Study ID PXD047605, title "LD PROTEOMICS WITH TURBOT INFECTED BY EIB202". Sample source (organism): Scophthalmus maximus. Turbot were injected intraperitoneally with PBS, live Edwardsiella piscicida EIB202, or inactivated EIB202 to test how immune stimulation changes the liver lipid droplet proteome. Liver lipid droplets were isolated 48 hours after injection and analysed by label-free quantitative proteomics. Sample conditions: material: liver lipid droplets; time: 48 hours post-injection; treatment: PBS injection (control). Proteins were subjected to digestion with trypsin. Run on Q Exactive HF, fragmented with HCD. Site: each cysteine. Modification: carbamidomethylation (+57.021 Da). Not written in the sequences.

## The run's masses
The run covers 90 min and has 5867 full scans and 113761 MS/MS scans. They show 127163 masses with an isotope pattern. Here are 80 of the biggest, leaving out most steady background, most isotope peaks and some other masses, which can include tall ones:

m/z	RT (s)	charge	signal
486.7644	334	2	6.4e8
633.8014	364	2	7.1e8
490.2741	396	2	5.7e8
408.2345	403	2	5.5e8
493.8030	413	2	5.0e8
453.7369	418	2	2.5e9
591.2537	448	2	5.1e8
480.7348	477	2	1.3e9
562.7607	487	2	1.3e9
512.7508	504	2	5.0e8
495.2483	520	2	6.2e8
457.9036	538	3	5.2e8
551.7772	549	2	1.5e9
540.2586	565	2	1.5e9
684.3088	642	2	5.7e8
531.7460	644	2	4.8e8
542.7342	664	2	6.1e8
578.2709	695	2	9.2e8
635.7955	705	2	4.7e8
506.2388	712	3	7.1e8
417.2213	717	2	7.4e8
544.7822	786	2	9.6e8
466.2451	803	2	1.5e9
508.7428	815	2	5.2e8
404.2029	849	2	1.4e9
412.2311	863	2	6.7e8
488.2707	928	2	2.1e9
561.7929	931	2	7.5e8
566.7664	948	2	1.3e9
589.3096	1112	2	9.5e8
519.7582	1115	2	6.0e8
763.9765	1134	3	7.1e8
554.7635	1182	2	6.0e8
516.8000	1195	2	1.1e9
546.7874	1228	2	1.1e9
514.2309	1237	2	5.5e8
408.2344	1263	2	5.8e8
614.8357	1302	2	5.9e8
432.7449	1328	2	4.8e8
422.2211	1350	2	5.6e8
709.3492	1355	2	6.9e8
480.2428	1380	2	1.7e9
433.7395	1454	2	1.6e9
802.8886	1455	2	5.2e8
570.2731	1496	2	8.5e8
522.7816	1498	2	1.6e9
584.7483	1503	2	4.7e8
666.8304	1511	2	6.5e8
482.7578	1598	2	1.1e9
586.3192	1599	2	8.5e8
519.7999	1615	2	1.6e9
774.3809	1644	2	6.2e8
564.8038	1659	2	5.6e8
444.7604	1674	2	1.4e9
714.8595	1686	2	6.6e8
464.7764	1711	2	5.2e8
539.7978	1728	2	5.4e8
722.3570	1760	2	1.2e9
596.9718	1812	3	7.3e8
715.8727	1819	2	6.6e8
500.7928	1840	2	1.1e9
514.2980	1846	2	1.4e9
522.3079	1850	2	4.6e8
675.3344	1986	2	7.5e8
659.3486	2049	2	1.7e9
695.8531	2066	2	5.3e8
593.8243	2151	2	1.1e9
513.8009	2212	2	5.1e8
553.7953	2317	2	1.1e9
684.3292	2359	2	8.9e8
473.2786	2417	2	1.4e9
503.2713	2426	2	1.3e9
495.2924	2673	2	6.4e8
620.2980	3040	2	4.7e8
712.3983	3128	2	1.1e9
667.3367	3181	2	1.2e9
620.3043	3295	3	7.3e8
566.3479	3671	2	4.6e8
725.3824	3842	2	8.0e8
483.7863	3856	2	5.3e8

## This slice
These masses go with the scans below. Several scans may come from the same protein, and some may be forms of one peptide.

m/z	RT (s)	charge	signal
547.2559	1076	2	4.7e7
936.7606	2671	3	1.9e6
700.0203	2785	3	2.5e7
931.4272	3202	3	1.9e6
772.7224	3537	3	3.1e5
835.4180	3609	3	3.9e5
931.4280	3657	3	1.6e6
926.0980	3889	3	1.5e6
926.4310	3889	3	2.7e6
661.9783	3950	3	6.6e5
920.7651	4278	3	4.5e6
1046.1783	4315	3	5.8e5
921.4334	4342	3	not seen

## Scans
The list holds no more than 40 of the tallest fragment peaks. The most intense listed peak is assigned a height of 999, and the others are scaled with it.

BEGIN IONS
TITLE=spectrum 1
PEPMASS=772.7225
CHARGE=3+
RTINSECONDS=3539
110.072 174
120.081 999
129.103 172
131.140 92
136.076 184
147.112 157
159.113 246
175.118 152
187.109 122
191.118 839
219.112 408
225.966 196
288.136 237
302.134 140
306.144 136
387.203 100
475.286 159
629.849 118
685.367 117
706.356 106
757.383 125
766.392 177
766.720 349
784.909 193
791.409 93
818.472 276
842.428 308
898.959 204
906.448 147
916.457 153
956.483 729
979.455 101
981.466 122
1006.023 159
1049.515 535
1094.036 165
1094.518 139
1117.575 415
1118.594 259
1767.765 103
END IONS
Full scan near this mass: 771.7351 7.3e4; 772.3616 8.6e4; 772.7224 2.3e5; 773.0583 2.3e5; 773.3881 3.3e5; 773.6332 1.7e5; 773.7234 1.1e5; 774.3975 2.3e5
Ions assigned:
m/z 147.112: y(1) +K
m/z 475.286: y(4) +TNI
m/z 818.472: y(7) +PFV
m/z 1117.575: y(10) +PSD
m/z 784.909: y(14)++
m/z 842.428: y(15)++ +D
m/z 898.959: y(16)++ +I
m/z 956.483: y(17)++ +D
m/z 1006.023: y(18)++ +V
m/z 1049.515: y(19)++ +S
m/z 219.112: b(2) +AF
m/z 306.144: b(3) +S
m/z 129.103: y(1)-H2O
m/z 288.136: b(3)-H2O
m/z 387.203: b(4)-H2O
m/z 191.118: a(2)
m/z 766.720: parent-H2O+++
m/z 159.113: int SV-CO
m/z 187.109: int SV
m/z 302.134: int SVD
m/z 110.072: immonium H
m/z 120.081: immonium F
Rank 1: AFSVDIDSINHPSDPFVTNIK
P(correct): 99%
Protein: Cytochrome P450 3A (F2P81_011519, A0A6A4SS12)

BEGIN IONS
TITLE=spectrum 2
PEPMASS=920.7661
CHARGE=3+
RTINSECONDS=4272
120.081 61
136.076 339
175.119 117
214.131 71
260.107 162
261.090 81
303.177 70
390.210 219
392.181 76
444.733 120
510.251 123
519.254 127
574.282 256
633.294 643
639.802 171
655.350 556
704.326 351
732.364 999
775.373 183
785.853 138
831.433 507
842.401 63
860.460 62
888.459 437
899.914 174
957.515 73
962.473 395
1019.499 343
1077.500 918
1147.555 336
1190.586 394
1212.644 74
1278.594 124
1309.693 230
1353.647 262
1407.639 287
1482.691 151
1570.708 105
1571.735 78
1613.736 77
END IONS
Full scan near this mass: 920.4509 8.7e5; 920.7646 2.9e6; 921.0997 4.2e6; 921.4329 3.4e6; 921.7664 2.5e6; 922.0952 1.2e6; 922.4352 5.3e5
Ions assigned:
m/z 175.119: y(1) +R
m/z 303.177: y(2) +Q
m/z 390.210: y(3) +S
m/z 519.254: y(4) +E
m/z 633.294: y(5) +N
m/z 732.364: y(6) +V
m/z 831.433: y(7) +V
m/z 962.473: y(8) +M
m/z 1077.500: y(9) +D
m/z 1190.586: y(10) +L
m/z 1353.647: y(11) +Y
m/z 1482.691: y(12) +E
m/z 1613.736: y(13) +M
m/z 214.131: b(2) +GR
m/z 775.373: b(7)
m/z 888.459: b(8) +L
m/z 444.733: b(8)++
m/z 1019.499: b(9) +M
m/z 510.251: b(9)++
m/z 1147.555: b(10) +Q
m/z 574.282: b(10)++
m/z 1278.594: b(11) +M
m/z 639.802: b(11)++
m/z 1407.639: b(12) +E
m/z 1570.708: b(13) +Y
m/z 785.853: b(13)++
m/z 842.401: b(14)++ +L
m/z 899.914: b(15)++ +D
m/z 260.107: int MQ
m/z 261.090: int ME
m/z 392.181: int YLD
m/z 136.076: immonium Y
Rank 1: GRPTYEALMQMEYLDMVVNESQR
P(correct): 99%
Protein: Cytochrome P450 3A (F2P81_011519, A0A6A4SS12)
Probable second peptide in the scan: FSCEPAGGLTSLTEPPTGPGFGVRPDL/3 at m/z 920.45, with y(8) 860.460, y(9) 957.515, y(12) 1212.644, y(13) 1309.693

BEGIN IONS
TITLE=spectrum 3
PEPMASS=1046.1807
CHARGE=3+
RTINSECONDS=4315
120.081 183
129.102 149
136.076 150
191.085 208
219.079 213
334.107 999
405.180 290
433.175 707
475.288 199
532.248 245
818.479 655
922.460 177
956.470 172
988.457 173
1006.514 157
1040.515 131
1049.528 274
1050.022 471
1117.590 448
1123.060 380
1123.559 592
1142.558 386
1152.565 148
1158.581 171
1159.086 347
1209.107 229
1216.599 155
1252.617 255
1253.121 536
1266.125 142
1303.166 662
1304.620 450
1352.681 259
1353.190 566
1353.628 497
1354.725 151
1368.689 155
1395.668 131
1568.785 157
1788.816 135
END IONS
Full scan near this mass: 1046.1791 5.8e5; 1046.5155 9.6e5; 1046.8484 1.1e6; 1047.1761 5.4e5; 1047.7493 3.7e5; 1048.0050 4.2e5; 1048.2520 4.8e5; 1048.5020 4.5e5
Compared with scan 1, the neutral mass is about 820.37 Da heavier. Shared peaks include scan 1's y(4), y(7), y(10), y(17)++ and y(19)++. Moved by the same mass, divided by the ion's charge: scan 1's y(15)++ to 1252.617 (y(23)++ here).
Ions assigned:
m/z 475.288: y(4)
m/z 818.479: y(7) +PFV
m/z 1117.590: y(10) +PSD
m/z 1368.689: y(12) +NH
m/z 956.470: y(17)++
m/z 1049.528: y(19)++ +SV
m/z 1123.060: y(20)++ +F
m/z 1158.581: y(21)++ +A
m/z 1209.107: y(22)++ +T
m/z 1252.617: y(23)++ +S
m/z 1352.681: y(25)++ +VT
m/z 219.079: b(2) +SM
m/z 334.107: b(3) +D
m/z 433.175: b(4) +V
m/z 532.248: b(5) +V
m/z 129.102: y(1)-H2O
m/z 191.085: a(2)
m/z 405.180: a(4)
m/z 120.081: immonium F
m/z 1050.022: y(19)++ M+1
m/z 1123.559: y(20)++ M+1
m/z 1159.086: y(21)++ M+1
m/z 1253.121: y(23)++ M+1
m/z 1353.190: y(25)++ M+1
Rank 1: SMDVVTSTAFSVDIDSINHPSDPFVTNIK
P(correct): 99%
Protein: Cytochrome P450 3A (F2P81_011519, A0A6A4SS12)

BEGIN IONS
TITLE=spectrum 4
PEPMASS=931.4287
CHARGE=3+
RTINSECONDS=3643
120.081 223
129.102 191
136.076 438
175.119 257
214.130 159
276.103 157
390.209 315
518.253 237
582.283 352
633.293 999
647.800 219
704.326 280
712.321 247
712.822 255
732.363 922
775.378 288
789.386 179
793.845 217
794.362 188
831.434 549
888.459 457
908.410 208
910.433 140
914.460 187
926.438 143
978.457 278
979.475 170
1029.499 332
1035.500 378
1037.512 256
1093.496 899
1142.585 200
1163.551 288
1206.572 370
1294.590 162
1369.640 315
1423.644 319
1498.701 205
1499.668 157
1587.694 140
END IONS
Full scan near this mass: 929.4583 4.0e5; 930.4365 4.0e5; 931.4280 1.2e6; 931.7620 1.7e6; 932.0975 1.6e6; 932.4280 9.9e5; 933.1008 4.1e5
Relative to scan 2, the neutral mass is about 31.99 Da heavier. Recurring here: scan 2's b(2), b(7), b(8), y(1), y(3), y(5), y(6) and y(7).
Ions assigned:
m/z 175.119: y(1) +R
m/z 390.209: y(3) +SQ
m/z 633.293: y(5) +NE
m/z 732.363: y(6) +V
m/z 831.434: y(7) +V
m/z 978.457: y(8) +M(+15.99)
m/z 1093.496: y(9) +D
m/z 1206.572: y(10) +L
m/z 1369.640: y(11) +Y
m/z 1498.701: y(12) +E
m/z 214.130: b(2) +GR
m/z 704.326: b(6)
m/z 775.378: b(7) +A
m/z 888.459: b(8) +L
m/z 1035.500: b(9) +M(+15.99)
m/z 518.253: b(9)++
m/z 1163.551: b(10) +Q
m/z 582.283: b(10)++
m/z 1294.590: b(11) +M
m/z 647.800: b(11)++
m/z 1423.644: b(12) +E
m/z 712.321: b(12)++
m/z 793.845: b(13)++ +Y
m/z 1029.499: y(9)-CH4SO
m/z 1142.585: y(10)-CH4SO
m/z 276.103: int M(+15.99)Q
m/z 136.076: immonium Y
m/z 712.822: b(12)++ M+1
Rank 1: GRPTYEALM(+15.99)QMEYLDM(+15.99)VVNESQR
P(correct): 99%
Protein: Cytochrome P450 3A (F2P81_011519, A0A6A4SS12)

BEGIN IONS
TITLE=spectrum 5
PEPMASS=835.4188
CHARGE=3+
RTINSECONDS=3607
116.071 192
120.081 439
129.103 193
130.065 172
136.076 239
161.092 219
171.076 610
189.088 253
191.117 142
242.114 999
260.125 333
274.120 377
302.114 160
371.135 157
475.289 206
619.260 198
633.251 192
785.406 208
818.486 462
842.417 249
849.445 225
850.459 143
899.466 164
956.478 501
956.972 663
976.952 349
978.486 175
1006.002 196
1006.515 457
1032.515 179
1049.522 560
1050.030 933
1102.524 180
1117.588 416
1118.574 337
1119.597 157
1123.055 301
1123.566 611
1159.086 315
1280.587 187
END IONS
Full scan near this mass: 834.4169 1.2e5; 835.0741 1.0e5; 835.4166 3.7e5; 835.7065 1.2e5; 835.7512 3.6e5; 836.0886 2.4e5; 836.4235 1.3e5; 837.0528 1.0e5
Against scan 1, this peptide measures about 188.09 Da heavier. The peaks in common include scan 1's y(4), y(7), y(10), y(15)++, y(17)++, y(18)++ and y(19)++.
Ions assigned:
m/z 475.289: y(4)
m/z 818.486: y(7) +PFV
m/z 1117.588: y(10) +PSD
m/z 842.417: y(15)++
m/z 956.478: y(17)++ +DI
m/z 1006.002: y(18)++ +V
m/z 1049.522: y(19)++ +S
m/z 1123.055: y(20)++ +F
m/z 189.088: b(2) +ST
m/z 260.125: b(3) +A
m/z 129.103: y(1)-H2O
m/z 171.076: b(2)-H2O
m/z 242.114: b(3)-H2O
m/z 161.092: a(2)
m/z 120.081: immonium F
m/z 956.972: y(17)++ M+1
m/z 1050.030: y(19)++ M+1
m/z 1123.566: y(20)++ M+1
Rank 1: STAFSVDIDSINHPSDPFVTNIK
P(correct): 90%
Protein: Cytochrome P450 3A (F2P81_011519, A0A6A4SS12)

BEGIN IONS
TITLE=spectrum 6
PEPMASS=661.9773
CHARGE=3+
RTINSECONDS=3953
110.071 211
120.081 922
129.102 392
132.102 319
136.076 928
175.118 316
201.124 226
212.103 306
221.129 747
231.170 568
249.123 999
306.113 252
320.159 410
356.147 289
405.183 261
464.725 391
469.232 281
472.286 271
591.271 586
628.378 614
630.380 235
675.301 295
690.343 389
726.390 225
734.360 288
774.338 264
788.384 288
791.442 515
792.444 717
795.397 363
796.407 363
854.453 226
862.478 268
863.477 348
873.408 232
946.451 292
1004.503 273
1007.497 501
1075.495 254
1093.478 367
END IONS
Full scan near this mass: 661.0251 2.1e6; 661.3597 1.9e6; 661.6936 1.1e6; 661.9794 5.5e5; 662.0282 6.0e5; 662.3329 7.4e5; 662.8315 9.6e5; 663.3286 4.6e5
Ions assigned:
m/z 591.271: y(5)
m/z 690.343: y(6) +V
m/z 734.360: b(6)
m/z 129.102: y(1)-H2O
m/z 946.451: b(8)-H2O
m/z 120.081: immonium F
Rank 1: VDFMQLMVDSQVSENNK
P(correct): 60%
Protein: Cytochrome P450 3A (F2P81_011519, A0A6A4SS12), if the peptide is right
Probable second peptide in the scan: KYDQLFPNLAYGVLSPR/3 at m/z 661.02, with y(1) 175.118, y(4) 472.286, y(6) 628.378, y(7) 791.442, y(8) 862.478

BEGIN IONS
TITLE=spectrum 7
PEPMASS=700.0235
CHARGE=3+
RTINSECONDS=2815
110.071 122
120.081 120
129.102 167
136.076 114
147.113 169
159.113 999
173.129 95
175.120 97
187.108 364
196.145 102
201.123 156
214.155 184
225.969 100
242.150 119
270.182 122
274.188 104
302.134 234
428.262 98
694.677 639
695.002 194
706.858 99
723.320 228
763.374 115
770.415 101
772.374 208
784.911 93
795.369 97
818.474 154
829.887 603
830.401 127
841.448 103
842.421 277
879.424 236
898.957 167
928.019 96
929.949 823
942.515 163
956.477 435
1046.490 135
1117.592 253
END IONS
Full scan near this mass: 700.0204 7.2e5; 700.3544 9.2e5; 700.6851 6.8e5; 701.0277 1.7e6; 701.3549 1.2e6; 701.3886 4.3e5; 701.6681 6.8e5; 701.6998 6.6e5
Relative to scan 1, the neutral mass is about 218.10 Da lighter. The peaks in common include that scan's y(1), y(7), y(10), y(14)++, y(15)++, y(16)++ and y(17)++.
Ions assigned:
m/z 147.113: y(1) +K
m/z 818.474: y(7)
m/z 1117.592: y(10) +PSD
m/z 784.911: y(14)++
m/z 842.421: y(15)++ +D
m/z 898.957: y(16)++ +I
m/z 956.477: y(17)++ +D
m/z 187.108: b(2) +SV
m/z 302.134: b(3) +D
m/z 129.102: y(1)-H2O
m/z 159.113: a(2)
m/z 110.071: immonium H
m/z 120.081: immonium F
Rank 1: SVDIDSINHPSDPFVTNIK
P(correct): 90%
Protein: Cytochrome P450 3A (F2P81_011519, A0A6A4SS12)

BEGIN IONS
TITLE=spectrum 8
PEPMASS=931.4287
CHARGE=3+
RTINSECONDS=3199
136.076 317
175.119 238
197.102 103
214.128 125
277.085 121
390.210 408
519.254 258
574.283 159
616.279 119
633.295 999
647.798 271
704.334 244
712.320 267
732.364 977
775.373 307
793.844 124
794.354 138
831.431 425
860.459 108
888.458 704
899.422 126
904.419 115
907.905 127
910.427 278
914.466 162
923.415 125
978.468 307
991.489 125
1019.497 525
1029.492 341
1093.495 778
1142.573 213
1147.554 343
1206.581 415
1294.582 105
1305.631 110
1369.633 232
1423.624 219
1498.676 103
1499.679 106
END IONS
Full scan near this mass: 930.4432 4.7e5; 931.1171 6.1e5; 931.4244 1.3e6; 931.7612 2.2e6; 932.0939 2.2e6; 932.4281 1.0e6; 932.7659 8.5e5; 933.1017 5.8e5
The same precursor as scan 4, but 7 min earlier. A modification may sit on another residue here, which would move the fragments between the two sites. Shared peaks include that scan's y(5), y(6), y(7), y(8), y(9), y(10), y(11) and y(12).
Ions assigned:
m/z 175.119: y(1) +R
m/z 390.210: y(3) +SQ
m/z 519.254: y(4) +E
m/z 633.295: y(5) +N
m/z 732.364: y(6) +V
m/z 831.431: y(7) +V
m/z 978.468: y(8) +M(+15.99)
m/z 1093.495: y(9) +D
m/z 1206.581: y(10) +L
m/z 1369.633: y(11) +Y
m/z 1498.676: y(12) +E
m/z 214.128: b(2) +GR
m/z 704.334: b(6)
m/z 775.373: b(7) +A
m/z 888.458: b(8) +L
m/z 1019.497: b(9) +M
m/z 1147.554: b(10) +Q
m/z 574.283: b(10)++
m/z 1294.582: b(11) +M(+15.99)
m/z 647.798: b(11)++
m/z 1423.624: b(12) +E
m/z 712.320: b(12)++
m/z 793.844: b(13)++ +Y
m/z 907.905: b(15)++ +LD
m/z 914.466: y(8)-CH4SO
m/z 1029.492: y(9)-CH4SO
m/z 1142.573: y(10)-CH4SO
m/z 197.102: b(2)-NH3
m/z 860.459: a(8)
m/z 277.085: int M(+15.99)E
m/z 136.076: immonium Y
m/z 1499.679: y(12) M+1
Rank 1: GRPTYEALMQM(+15.99)EYLDM(+15.99)VVNESQR
P(correct): 99%
Protein: Cytochrome P450 3A (F2P81_011519, A0A6A4SS12)

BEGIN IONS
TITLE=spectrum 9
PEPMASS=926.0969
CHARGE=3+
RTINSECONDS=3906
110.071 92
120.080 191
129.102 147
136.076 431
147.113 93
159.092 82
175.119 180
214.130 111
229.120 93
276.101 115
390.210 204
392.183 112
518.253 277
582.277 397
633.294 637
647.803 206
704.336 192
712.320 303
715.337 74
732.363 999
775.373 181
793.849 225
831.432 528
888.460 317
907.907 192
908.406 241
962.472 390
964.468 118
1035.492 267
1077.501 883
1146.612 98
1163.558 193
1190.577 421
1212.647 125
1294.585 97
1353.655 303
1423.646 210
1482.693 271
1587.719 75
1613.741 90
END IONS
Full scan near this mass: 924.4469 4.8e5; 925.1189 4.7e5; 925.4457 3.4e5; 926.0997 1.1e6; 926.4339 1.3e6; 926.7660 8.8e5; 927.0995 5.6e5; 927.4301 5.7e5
Compared with scan 4, this peptide measures about 16.00 Da lighter. The peaks in common include that scan's b(12), b(12)++, b(13)++, y(1), y(3), y(5), y(6) and y(7). Shifted by that mass: that scan's y(8) to 962.472, y(9) to 1077.501, y(10) to 1190.577, y(11) to 1353.655, y(12) to 1482.693.
Ions assigned:
m/z 175.119: y(1) +R
m/z 390.210: y(3) +SQ
m/z 633.294: y(5) +NE
m/z 732.363: y(6) +V
m/z 831.432: y(7) +V
m/z 962.472: y(8) +M
m/z 1077.501: y(9) +D
m/z 1190.577: y(10) +L
m/z 1353.655: y(11) +Y
m/z 1482.693: y(12) +E
m/z 1613.741: y(13) +M
m/z 214.130: b(2) +GR
m/z 704.336: b(6)
m/z 775.373: b(7) +A
m/z 888.460: b(8) +L
m/z 1035.492: b(9) +M(+15.99)
m/z 518.253: b(9)++
m/z 1163.558: b(10) +Q
m/z 582.277: b(10)++
m/z 1294.585: b(11) +M
m/z 647.803: b(11)++
m/z 1423.646: b(12) +E
m/z 712.320: b(12)++
m/z 793.849: b(13)++ +Y
m/z 907.907: b(15)++ +LD
m/z 715.337: y(6)-NH3
m/z 229.120: int LD
m/z 276.101: int M(+15.99)Q
m/z 392.183: int YLD
m/z 136.076: immonium Y
m/z 908.406: b(15)++ M+1
Rank 1: GRPTYEALM(+15.99)QMEYLDMVVNESQR
P(correct): 99%
Protein: Cytochrome P450 3A (F2P81_011519, A0A6A4SS12)

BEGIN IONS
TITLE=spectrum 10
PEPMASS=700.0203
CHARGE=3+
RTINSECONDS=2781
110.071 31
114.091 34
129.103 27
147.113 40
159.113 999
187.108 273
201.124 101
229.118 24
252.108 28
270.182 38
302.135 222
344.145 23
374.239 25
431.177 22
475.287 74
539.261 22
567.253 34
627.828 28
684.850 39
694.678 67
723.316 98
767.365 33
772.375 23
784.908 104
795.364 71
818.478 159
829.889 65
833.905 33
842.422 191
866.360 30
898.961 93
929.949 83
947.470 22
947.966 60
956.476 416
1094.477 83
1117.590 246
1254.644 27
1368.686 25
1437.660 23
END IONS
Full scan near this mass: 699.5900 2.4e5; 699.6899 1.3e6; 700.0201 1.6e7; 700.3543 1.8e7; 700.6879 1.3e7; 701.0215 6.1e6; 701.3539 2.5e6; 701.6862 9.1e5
Same precursor as scan 7. Shared peaks include that scan's b(3), y(1), y(7), y(10), y(14)++, y(15)++, y(16)++ and y(17)++.
Ions assigned:
m/z 147.113: y(1) +K
m/z 374.239: y(3) +NI
m/z 475.287: y(4) +T
m/z 818.478: y(7) +PFV
m/z 1117.590: y(10) +PSD
m/z 1254.644: y(11) +H
m/z 627.828: y(11)++
m/z 1368.686: y(12) +N
m/z 684.850: y(12)++
m/z 784.908: y(14)++ +SI
m/z 842.422: y(15)++ +D
m/z 898.961: y(16)++ +I
m/z 956.476: y(17)++ +D
m/z 187.108: b(2) +SV
m/z 302.135: b(3) +D
m/z 129.103: y(1)-H2O
m/z 833.905: y(15)-NH3++
m/z 947.470: y(17)-H2O++
m/z 947.966: y(17)-NH3++
m/z 159.113: a(2)
m/z 201.124: int SI
m/z 229.118: int DI
m/z 252.108: int NH
m/z 344.145: int DID
m/z 431.177: int DIDS
m/z 110.071: immonium H
Rank 1: SVDIDSINHPSDPFVTNIK
P(correct): 99%
Protein: Cytochrome P450 3A (F2P81_011519, A0A6A4SS12)

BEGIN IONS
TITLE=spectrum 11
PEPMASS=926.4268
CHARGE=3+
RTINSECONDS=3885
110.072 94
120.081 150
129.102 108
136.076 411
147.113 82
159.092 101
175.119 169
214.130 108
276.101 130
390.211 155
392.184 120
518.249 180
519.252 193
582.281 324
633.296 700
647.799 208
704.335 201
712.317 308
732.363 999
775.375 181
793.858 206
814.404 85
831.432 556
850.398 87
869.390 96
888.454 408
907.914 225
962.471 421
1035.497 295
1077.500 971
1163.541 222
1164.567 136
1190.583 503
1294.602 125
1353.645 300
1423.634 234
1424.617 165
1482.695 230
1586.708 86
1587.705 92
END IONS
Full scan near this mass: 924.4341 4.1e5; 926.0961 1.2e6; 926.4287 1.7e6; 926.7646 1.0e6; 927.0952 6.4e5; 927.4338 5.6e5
Ions assigned:
m/z 175.119: y(1) +R
m/z 390.211: y(3) +SQ
m/z 519.252: y(4) +E
m/z 633.296: y(5) +N
m/z 732.363: y(6) +V
m/z 831.432: y(7) +V
m/z 962.471: y(8) +M
m/z 1077.500: y(9) +D
m/z 1190.583: y(10) +L
m/z 1353.645: y(11) +Y
m/z 1482.695: y(12) +E
m/z 214.130: b(2) +GR
m/z 704.335: b(6)
m/z 775.375: b(7) +A
m/z 888.454: b(8) +L
m/z 1035.497: b(9) +M(+15.99)
m/z 518.249: b(9)++
m/z 1163.541: b(10) +Q
m/z 582.281: b(10)++
m/z 1294.602: b(11) +M
m/z 647.799: b(11)++
m/z 1423.634: b(12) +E
m/z 712.317: b(12)++
m/z 1586.708: b(13) +Y
m/z 793.858: b(13)++
m/z 850.398: b(14)++ +L
m/z 907.914: b(15)++ +D
m/z 814.404: y(7)-NH3
m/z 276.101: int M(+15.99)Q
m/z 392.184: int YLD
m/z 136.076: immonium Y
m/z 1587.705: b(13) M+1
Rank 1: GRPTYEALM(+15.99)QMEYLDMVVNESQR via the M+1 peak
P(correct): 99%
Protein: Cytochrome P450 3A (F2P81_011519, A0A6A4SS12)

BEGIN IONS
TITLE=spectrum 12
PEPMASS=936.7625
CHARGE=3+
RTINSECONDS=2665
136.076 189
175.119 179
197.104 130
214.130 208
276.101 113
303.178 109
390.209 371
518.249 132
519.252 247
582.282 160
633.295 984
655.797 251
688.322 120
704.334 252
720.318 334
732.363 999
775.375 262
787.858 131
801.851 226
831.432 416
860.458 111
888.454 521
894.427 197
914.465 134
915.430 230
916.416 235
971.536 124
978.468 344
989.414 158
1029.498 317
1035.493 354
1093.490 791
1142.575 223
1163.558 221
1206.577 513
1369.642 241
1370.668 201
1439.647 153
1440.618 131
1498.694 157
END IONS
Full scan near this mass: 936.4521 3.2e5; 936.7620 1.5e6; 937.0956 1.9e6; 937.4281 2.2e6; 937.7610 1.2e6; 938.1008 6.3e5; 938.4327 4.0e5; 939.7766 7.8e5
Against scan 4, this peptide measures about 16.00 Da heavier. The peaks in common include that scan's y(5), y(6), y(7), y(8), y(9), y(10), y(11) and y(12). Moved by the same mass, divided by the ion's charge: that scan's b(11)++ to 655.797, b(12)++ to 720.318, b(13)++ to 801.851.
Ions assigned:
m/z 175.119: y(1) +R
m/z 303.178: y(2) +Q
m/z 390.209: y(3) +S
m/z 519.252: y(4) +E
m/z 633.295: y(5) +N
m/z 732.363: y(6) +V
m/z 831.432: y(7) +V
m/z 978.468: y(8) +M(+15.99)
m/z 1093.490: y(9) +D
m/z 1206.577: y(10) +L
m/z 1369.642: y(11) +Y
m/z 1498.694: y(12) +E
m/z 214.130: b(2) +GR
m/z 704.334: b(6)
m/z 775.375: b(7) +A
m/z 888.454: b(8) +L
m/z 655.797: b(11)++ +M(+31.99)QM
m/z 720.318: b(12)++ +E
m/z 801.851: b(13)++ +Y
m/z 989.414: b(16)++ +LDM(+15.99)
m/z 914.465: y(8)-CH4SO
m/z 1029.498: y(9)-CH4SO
m/z 1142.575: y(10)-CH4SO
m/z 197.104: b(2)-NH3
m/z 860.458: a(8)
m/z 915.430: parent-CH4SO+++
m/z 136.076: immonium Y
Rank 1: GRPTYEALM(+31.99)QMEYLDM(+15.99)VVNESQR
P(correct): 55%
Not ruled out: GRPTYEALMQM(+31.99)EYLDM(+15.99)VVNESQR 35%
Protein: Cytochrome P450 3A (F2P81_011519, A0A6A4SS12)

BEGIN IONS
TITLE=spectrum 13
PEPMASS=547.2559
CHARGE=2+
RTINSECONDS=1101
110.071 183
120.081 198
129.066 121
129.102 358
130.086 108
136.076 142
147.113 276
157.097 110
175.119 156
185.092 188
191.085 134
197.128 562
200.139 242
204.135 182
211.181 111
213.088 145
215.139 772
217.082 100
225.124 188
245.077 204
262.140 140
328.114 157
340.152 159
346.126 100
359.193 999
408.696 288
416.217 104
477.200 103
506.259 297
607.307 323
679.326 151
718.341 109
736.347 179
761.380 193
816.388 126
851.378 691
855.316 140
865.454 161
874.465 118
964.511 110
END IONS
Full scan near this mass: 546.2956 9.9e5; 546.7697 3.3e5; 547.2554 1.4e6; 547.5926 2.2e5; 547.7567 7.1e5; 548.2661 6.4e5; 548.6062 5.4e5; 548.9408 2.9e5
Ions assigned:
m/z 147.113: y(1) +K
m/z 262.140: y(2) +D
m/z 359.193: y(3) +P
m/z 506.259: y(4) +F
m/z 607.307: y(5) +T
m/z 736.347: y(6) +E
m/z 851.378: y(7) +D
m/z 129.102: y(1)-H2O
m/z 130.086: y(1)-NH3
m/z 718.341: y(6)-H2O
m/z 225.124: b(2)-H2O
m/z 340.152: b(3)-H2O
m/z 215.139: a(2)
m/z 185.092: int PD-CO
m/z 213.088: int PD
m/z 217.082: int DE-CO
m/z 245.077: int DE
m/z 328.114: int DET-H2O
m/z 346.126: int DET
m/z 120.081: immonium F
Rank 1: EIDETFPDK
P(correct): 99%
Protein: Cytochrome P450 3A (F2P81_011519, A0A6A4SS12)

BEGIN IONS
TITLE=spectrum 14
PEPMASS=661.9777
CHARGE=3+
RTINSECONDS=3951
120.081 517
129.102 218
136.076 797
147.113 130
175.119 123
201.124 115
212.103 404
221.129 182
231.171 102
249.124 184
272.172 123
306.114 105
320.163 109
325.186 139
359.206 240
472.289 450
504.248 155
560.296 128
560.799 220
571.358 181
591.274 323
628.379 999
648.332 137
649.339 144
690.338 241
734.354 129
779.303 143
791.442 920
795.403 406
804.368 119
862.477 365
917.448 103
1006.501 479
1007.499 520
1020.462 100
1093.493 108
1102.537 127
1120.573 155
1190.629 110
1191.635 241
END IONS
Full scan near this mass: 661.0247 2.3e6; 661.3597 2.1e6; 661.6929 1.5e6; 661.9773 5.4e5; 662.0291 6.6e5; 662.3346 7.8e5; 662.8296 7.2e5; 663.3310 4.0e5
Ions assigned:
m/z 147.113: y(1) +K
m/z 591.274: y(5)
m/z 690.338: y(6) +V
m/z 1020.462: y(9) +DSQ
m/z 734.354: b(6)
m/z 129.102: y(1)-H2O
m/z 120.081: immonium F
Rank 1: VDFMQLMVDSQVSENNK
P(correct): 90%
Protein: Cytochrome P450 3A (F2P81_011519, A0A6A4SS12)
Probable second peptide in the scan: KYDQLFPNLAYGVLSPR/3 at m/z 661.02, with y(1) 175.119, y(2) 272.172, y(3) 359.206, y(4) 472.289, y(5) 571.358, y(6) 628.379, b(5) 648.332, y(7) 791.442, b(6) 795.403, y(8) 862.477, b(8) 1006.501, b(10) 1190.629

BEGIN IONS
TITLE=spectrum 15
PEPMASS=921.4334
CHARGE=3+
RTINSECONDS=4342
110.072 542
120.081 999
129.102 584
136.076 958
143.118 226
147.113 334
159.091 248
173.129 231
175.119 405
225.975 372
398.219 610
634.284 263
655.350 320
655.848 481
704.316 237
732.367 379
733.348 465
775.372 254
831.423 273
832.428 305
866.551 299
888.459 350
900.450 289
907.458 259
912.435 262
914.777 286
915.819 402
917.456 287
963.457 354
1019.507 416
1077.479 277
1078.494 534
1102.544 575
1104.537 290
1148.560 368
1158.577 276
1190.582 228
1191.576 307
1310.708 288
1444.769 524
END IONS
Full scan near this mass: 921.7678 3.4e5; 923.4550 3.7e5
Ions assigned:
m/z 175.119: y(1) +R
m/z 634.284: y(5)
m/z 733.348: y(6) +V
m/z 832.428: y(7) +V
m/z 963.457: y(8) +M
m/z 1078.494: y(9) +D
m/z 1191.576: y(10) +L
m/z 775.372: b(7)
m/z 888.459: b(8) +L
m/z 1019.507: b(9) +M
m/z 704.316: b(12)++ +QME
m/z 136.076: immonium Y
Rank 1: GRPTYEALMQMEYLDMVVN(+0.98)ESQR via the M+1 peak
P(correct): 55%
Not ruled out: GRPTYEALMQMEYLDMVVNESQ(+0.98)R via the M+1 peak 35%
Protein: Cytochrome P450 3A (F2P81_011519, A0A6A4SS12)

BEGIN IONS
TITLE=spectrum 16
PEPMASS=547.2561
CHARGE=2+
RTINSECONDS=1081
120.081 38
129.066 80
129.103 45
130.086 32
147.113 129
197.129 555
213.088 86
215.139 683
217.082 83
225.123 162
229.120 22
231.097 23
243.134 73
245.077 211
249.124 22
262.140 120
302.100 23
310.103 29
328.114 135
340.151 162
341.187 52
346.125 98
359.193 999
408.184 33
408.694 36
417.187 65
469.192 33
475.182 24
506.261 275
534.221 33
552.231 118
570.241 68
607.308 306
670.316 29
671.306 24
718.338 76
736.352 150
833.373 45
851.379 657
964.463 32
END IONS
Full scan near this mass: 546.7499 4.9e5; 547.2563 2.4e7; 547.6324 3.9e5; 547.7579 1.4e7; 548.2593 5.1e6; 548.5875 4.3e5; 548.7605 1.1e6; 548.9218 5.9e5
The same precursor as scan 13 and at about the same time. Recurring here: that scan's y(1), y(2), y(3), y(4), y(5), y(6) and y(7).
Ions assigned:
m/z 147.113: y(1) +K
m/z 262.140: y(2) +D
m/z 359.193: y(3) +P
m/z 506.261: y(4) +F
m/z 607.308: y(5) +T
m/z 736.352: y(6) +E
m/z 851.379: y(7) +D
m/z 964.463: y(8) +I
m/z 243.134: b(2) +EI
m/z 129.103: y(1)-H2O
m/z 130.086: y(1)-NH3
m/z 718.338: y(6)-H2O
m/z 833.373: y(7)-H2O
m/z 417.187: y(7)-H2O++
m/z 225.123: b(2)-H2O
m/z 340.151: b(3)-H2O
m/z 469.192: b(4)-H2O
m/z 570.241: b(5)-H2O
m/z 215.139: a(2)
m/z 213.088: int PD
m/z 217.082: int DE-CO
m/z 229.120: int ID
m/z 231.097: int ET
m/z 245.077: int DE
m/z 249.124: int TF
m/z 328.114: int DET-H2O
m/z 346.125: int DET
m/z 120.081: immonium F
Rank 1: EIDETFPDK
P(correct): 99%
Protein: Cytochrome P450 3A (F2P81_011519, A0A6A4SS12)

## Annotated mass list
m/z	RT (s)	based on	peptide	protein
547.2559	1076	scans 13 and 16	EIDETFPDK	Cytochrome P450 3A (A0A6A4SS12)
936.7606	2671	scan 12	GRPTYEALM(+31.99)QMEYLDM(+15.99)VVNESQR (site uncertain)	Cytochrome P450 3A (A0A6A4SS12)
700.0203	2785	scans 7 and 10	SVDIDSINHPSDPFVTNIK	Cytochrome P450 3A (A0A6A4SS12)
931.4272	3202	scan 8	GRPTYEALMQM(+15.99)EYLDM(+15.99)VVNESQR	Cytochrome P450 3A (A0A6A4SS12)
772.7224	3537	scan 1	AFSVDIDSINHPSDPFVTNIK	Cytochrome P450 3A (A0A6A4SS12)
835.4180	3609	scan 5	STAFSVDIDSINHPSDPFVTNIK	Cytochrome P450 3A (A0A6A4SS12)
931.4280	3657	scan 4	GRPTYEALM(+15.99)QMEYLDM(+15.99)VVNESQR	Cytochrome P450 3A (A0A6A4SS12)
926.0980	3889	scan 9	GRPTYEALM(+15.99)QMEYLDMVVNESQR	Cytochrome P450 3A (A0A6A4SS12)
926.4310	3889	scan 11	GRPTYEALM(+15.99)QMEYLDMVVNESQR via the M+1 peak	Cytochrome P450 3A (A0A6A4SS12)
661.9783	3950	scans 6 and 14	VDFMQLMVDSQVSENNK	Cytochrome P450 3A (A0A6A4SS12)
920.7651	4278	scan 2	GRPTYEALMQMEYLDMVVNESQR	Cytochrome P450 3A (A0A6A4SS12)
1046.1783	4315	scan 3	SMDVVTSTAFSVDIDSINHPSDPFVTNIK	Cytochrome P450 3A (A0A6A4SS12)
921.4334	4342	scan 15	GRPTYEALMQMEYLDMVVN(+0.98)ESQR via the M+1 peak (uncertain)	Cytochrome P450 3A (A0A6A4SS12)

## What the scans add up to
- Scans 1, 2, 3, 4, 5, 7, 8, 9, 10, 11, 12, 13, 14, 15 and 16: 7 peptides of Cytochrome P450 3A (F2P81_011519, A0A6A4SS12). These scans cover residues 200-228, 289-305 and 358-389 of its 529 residues. Scan 6 may belong here too.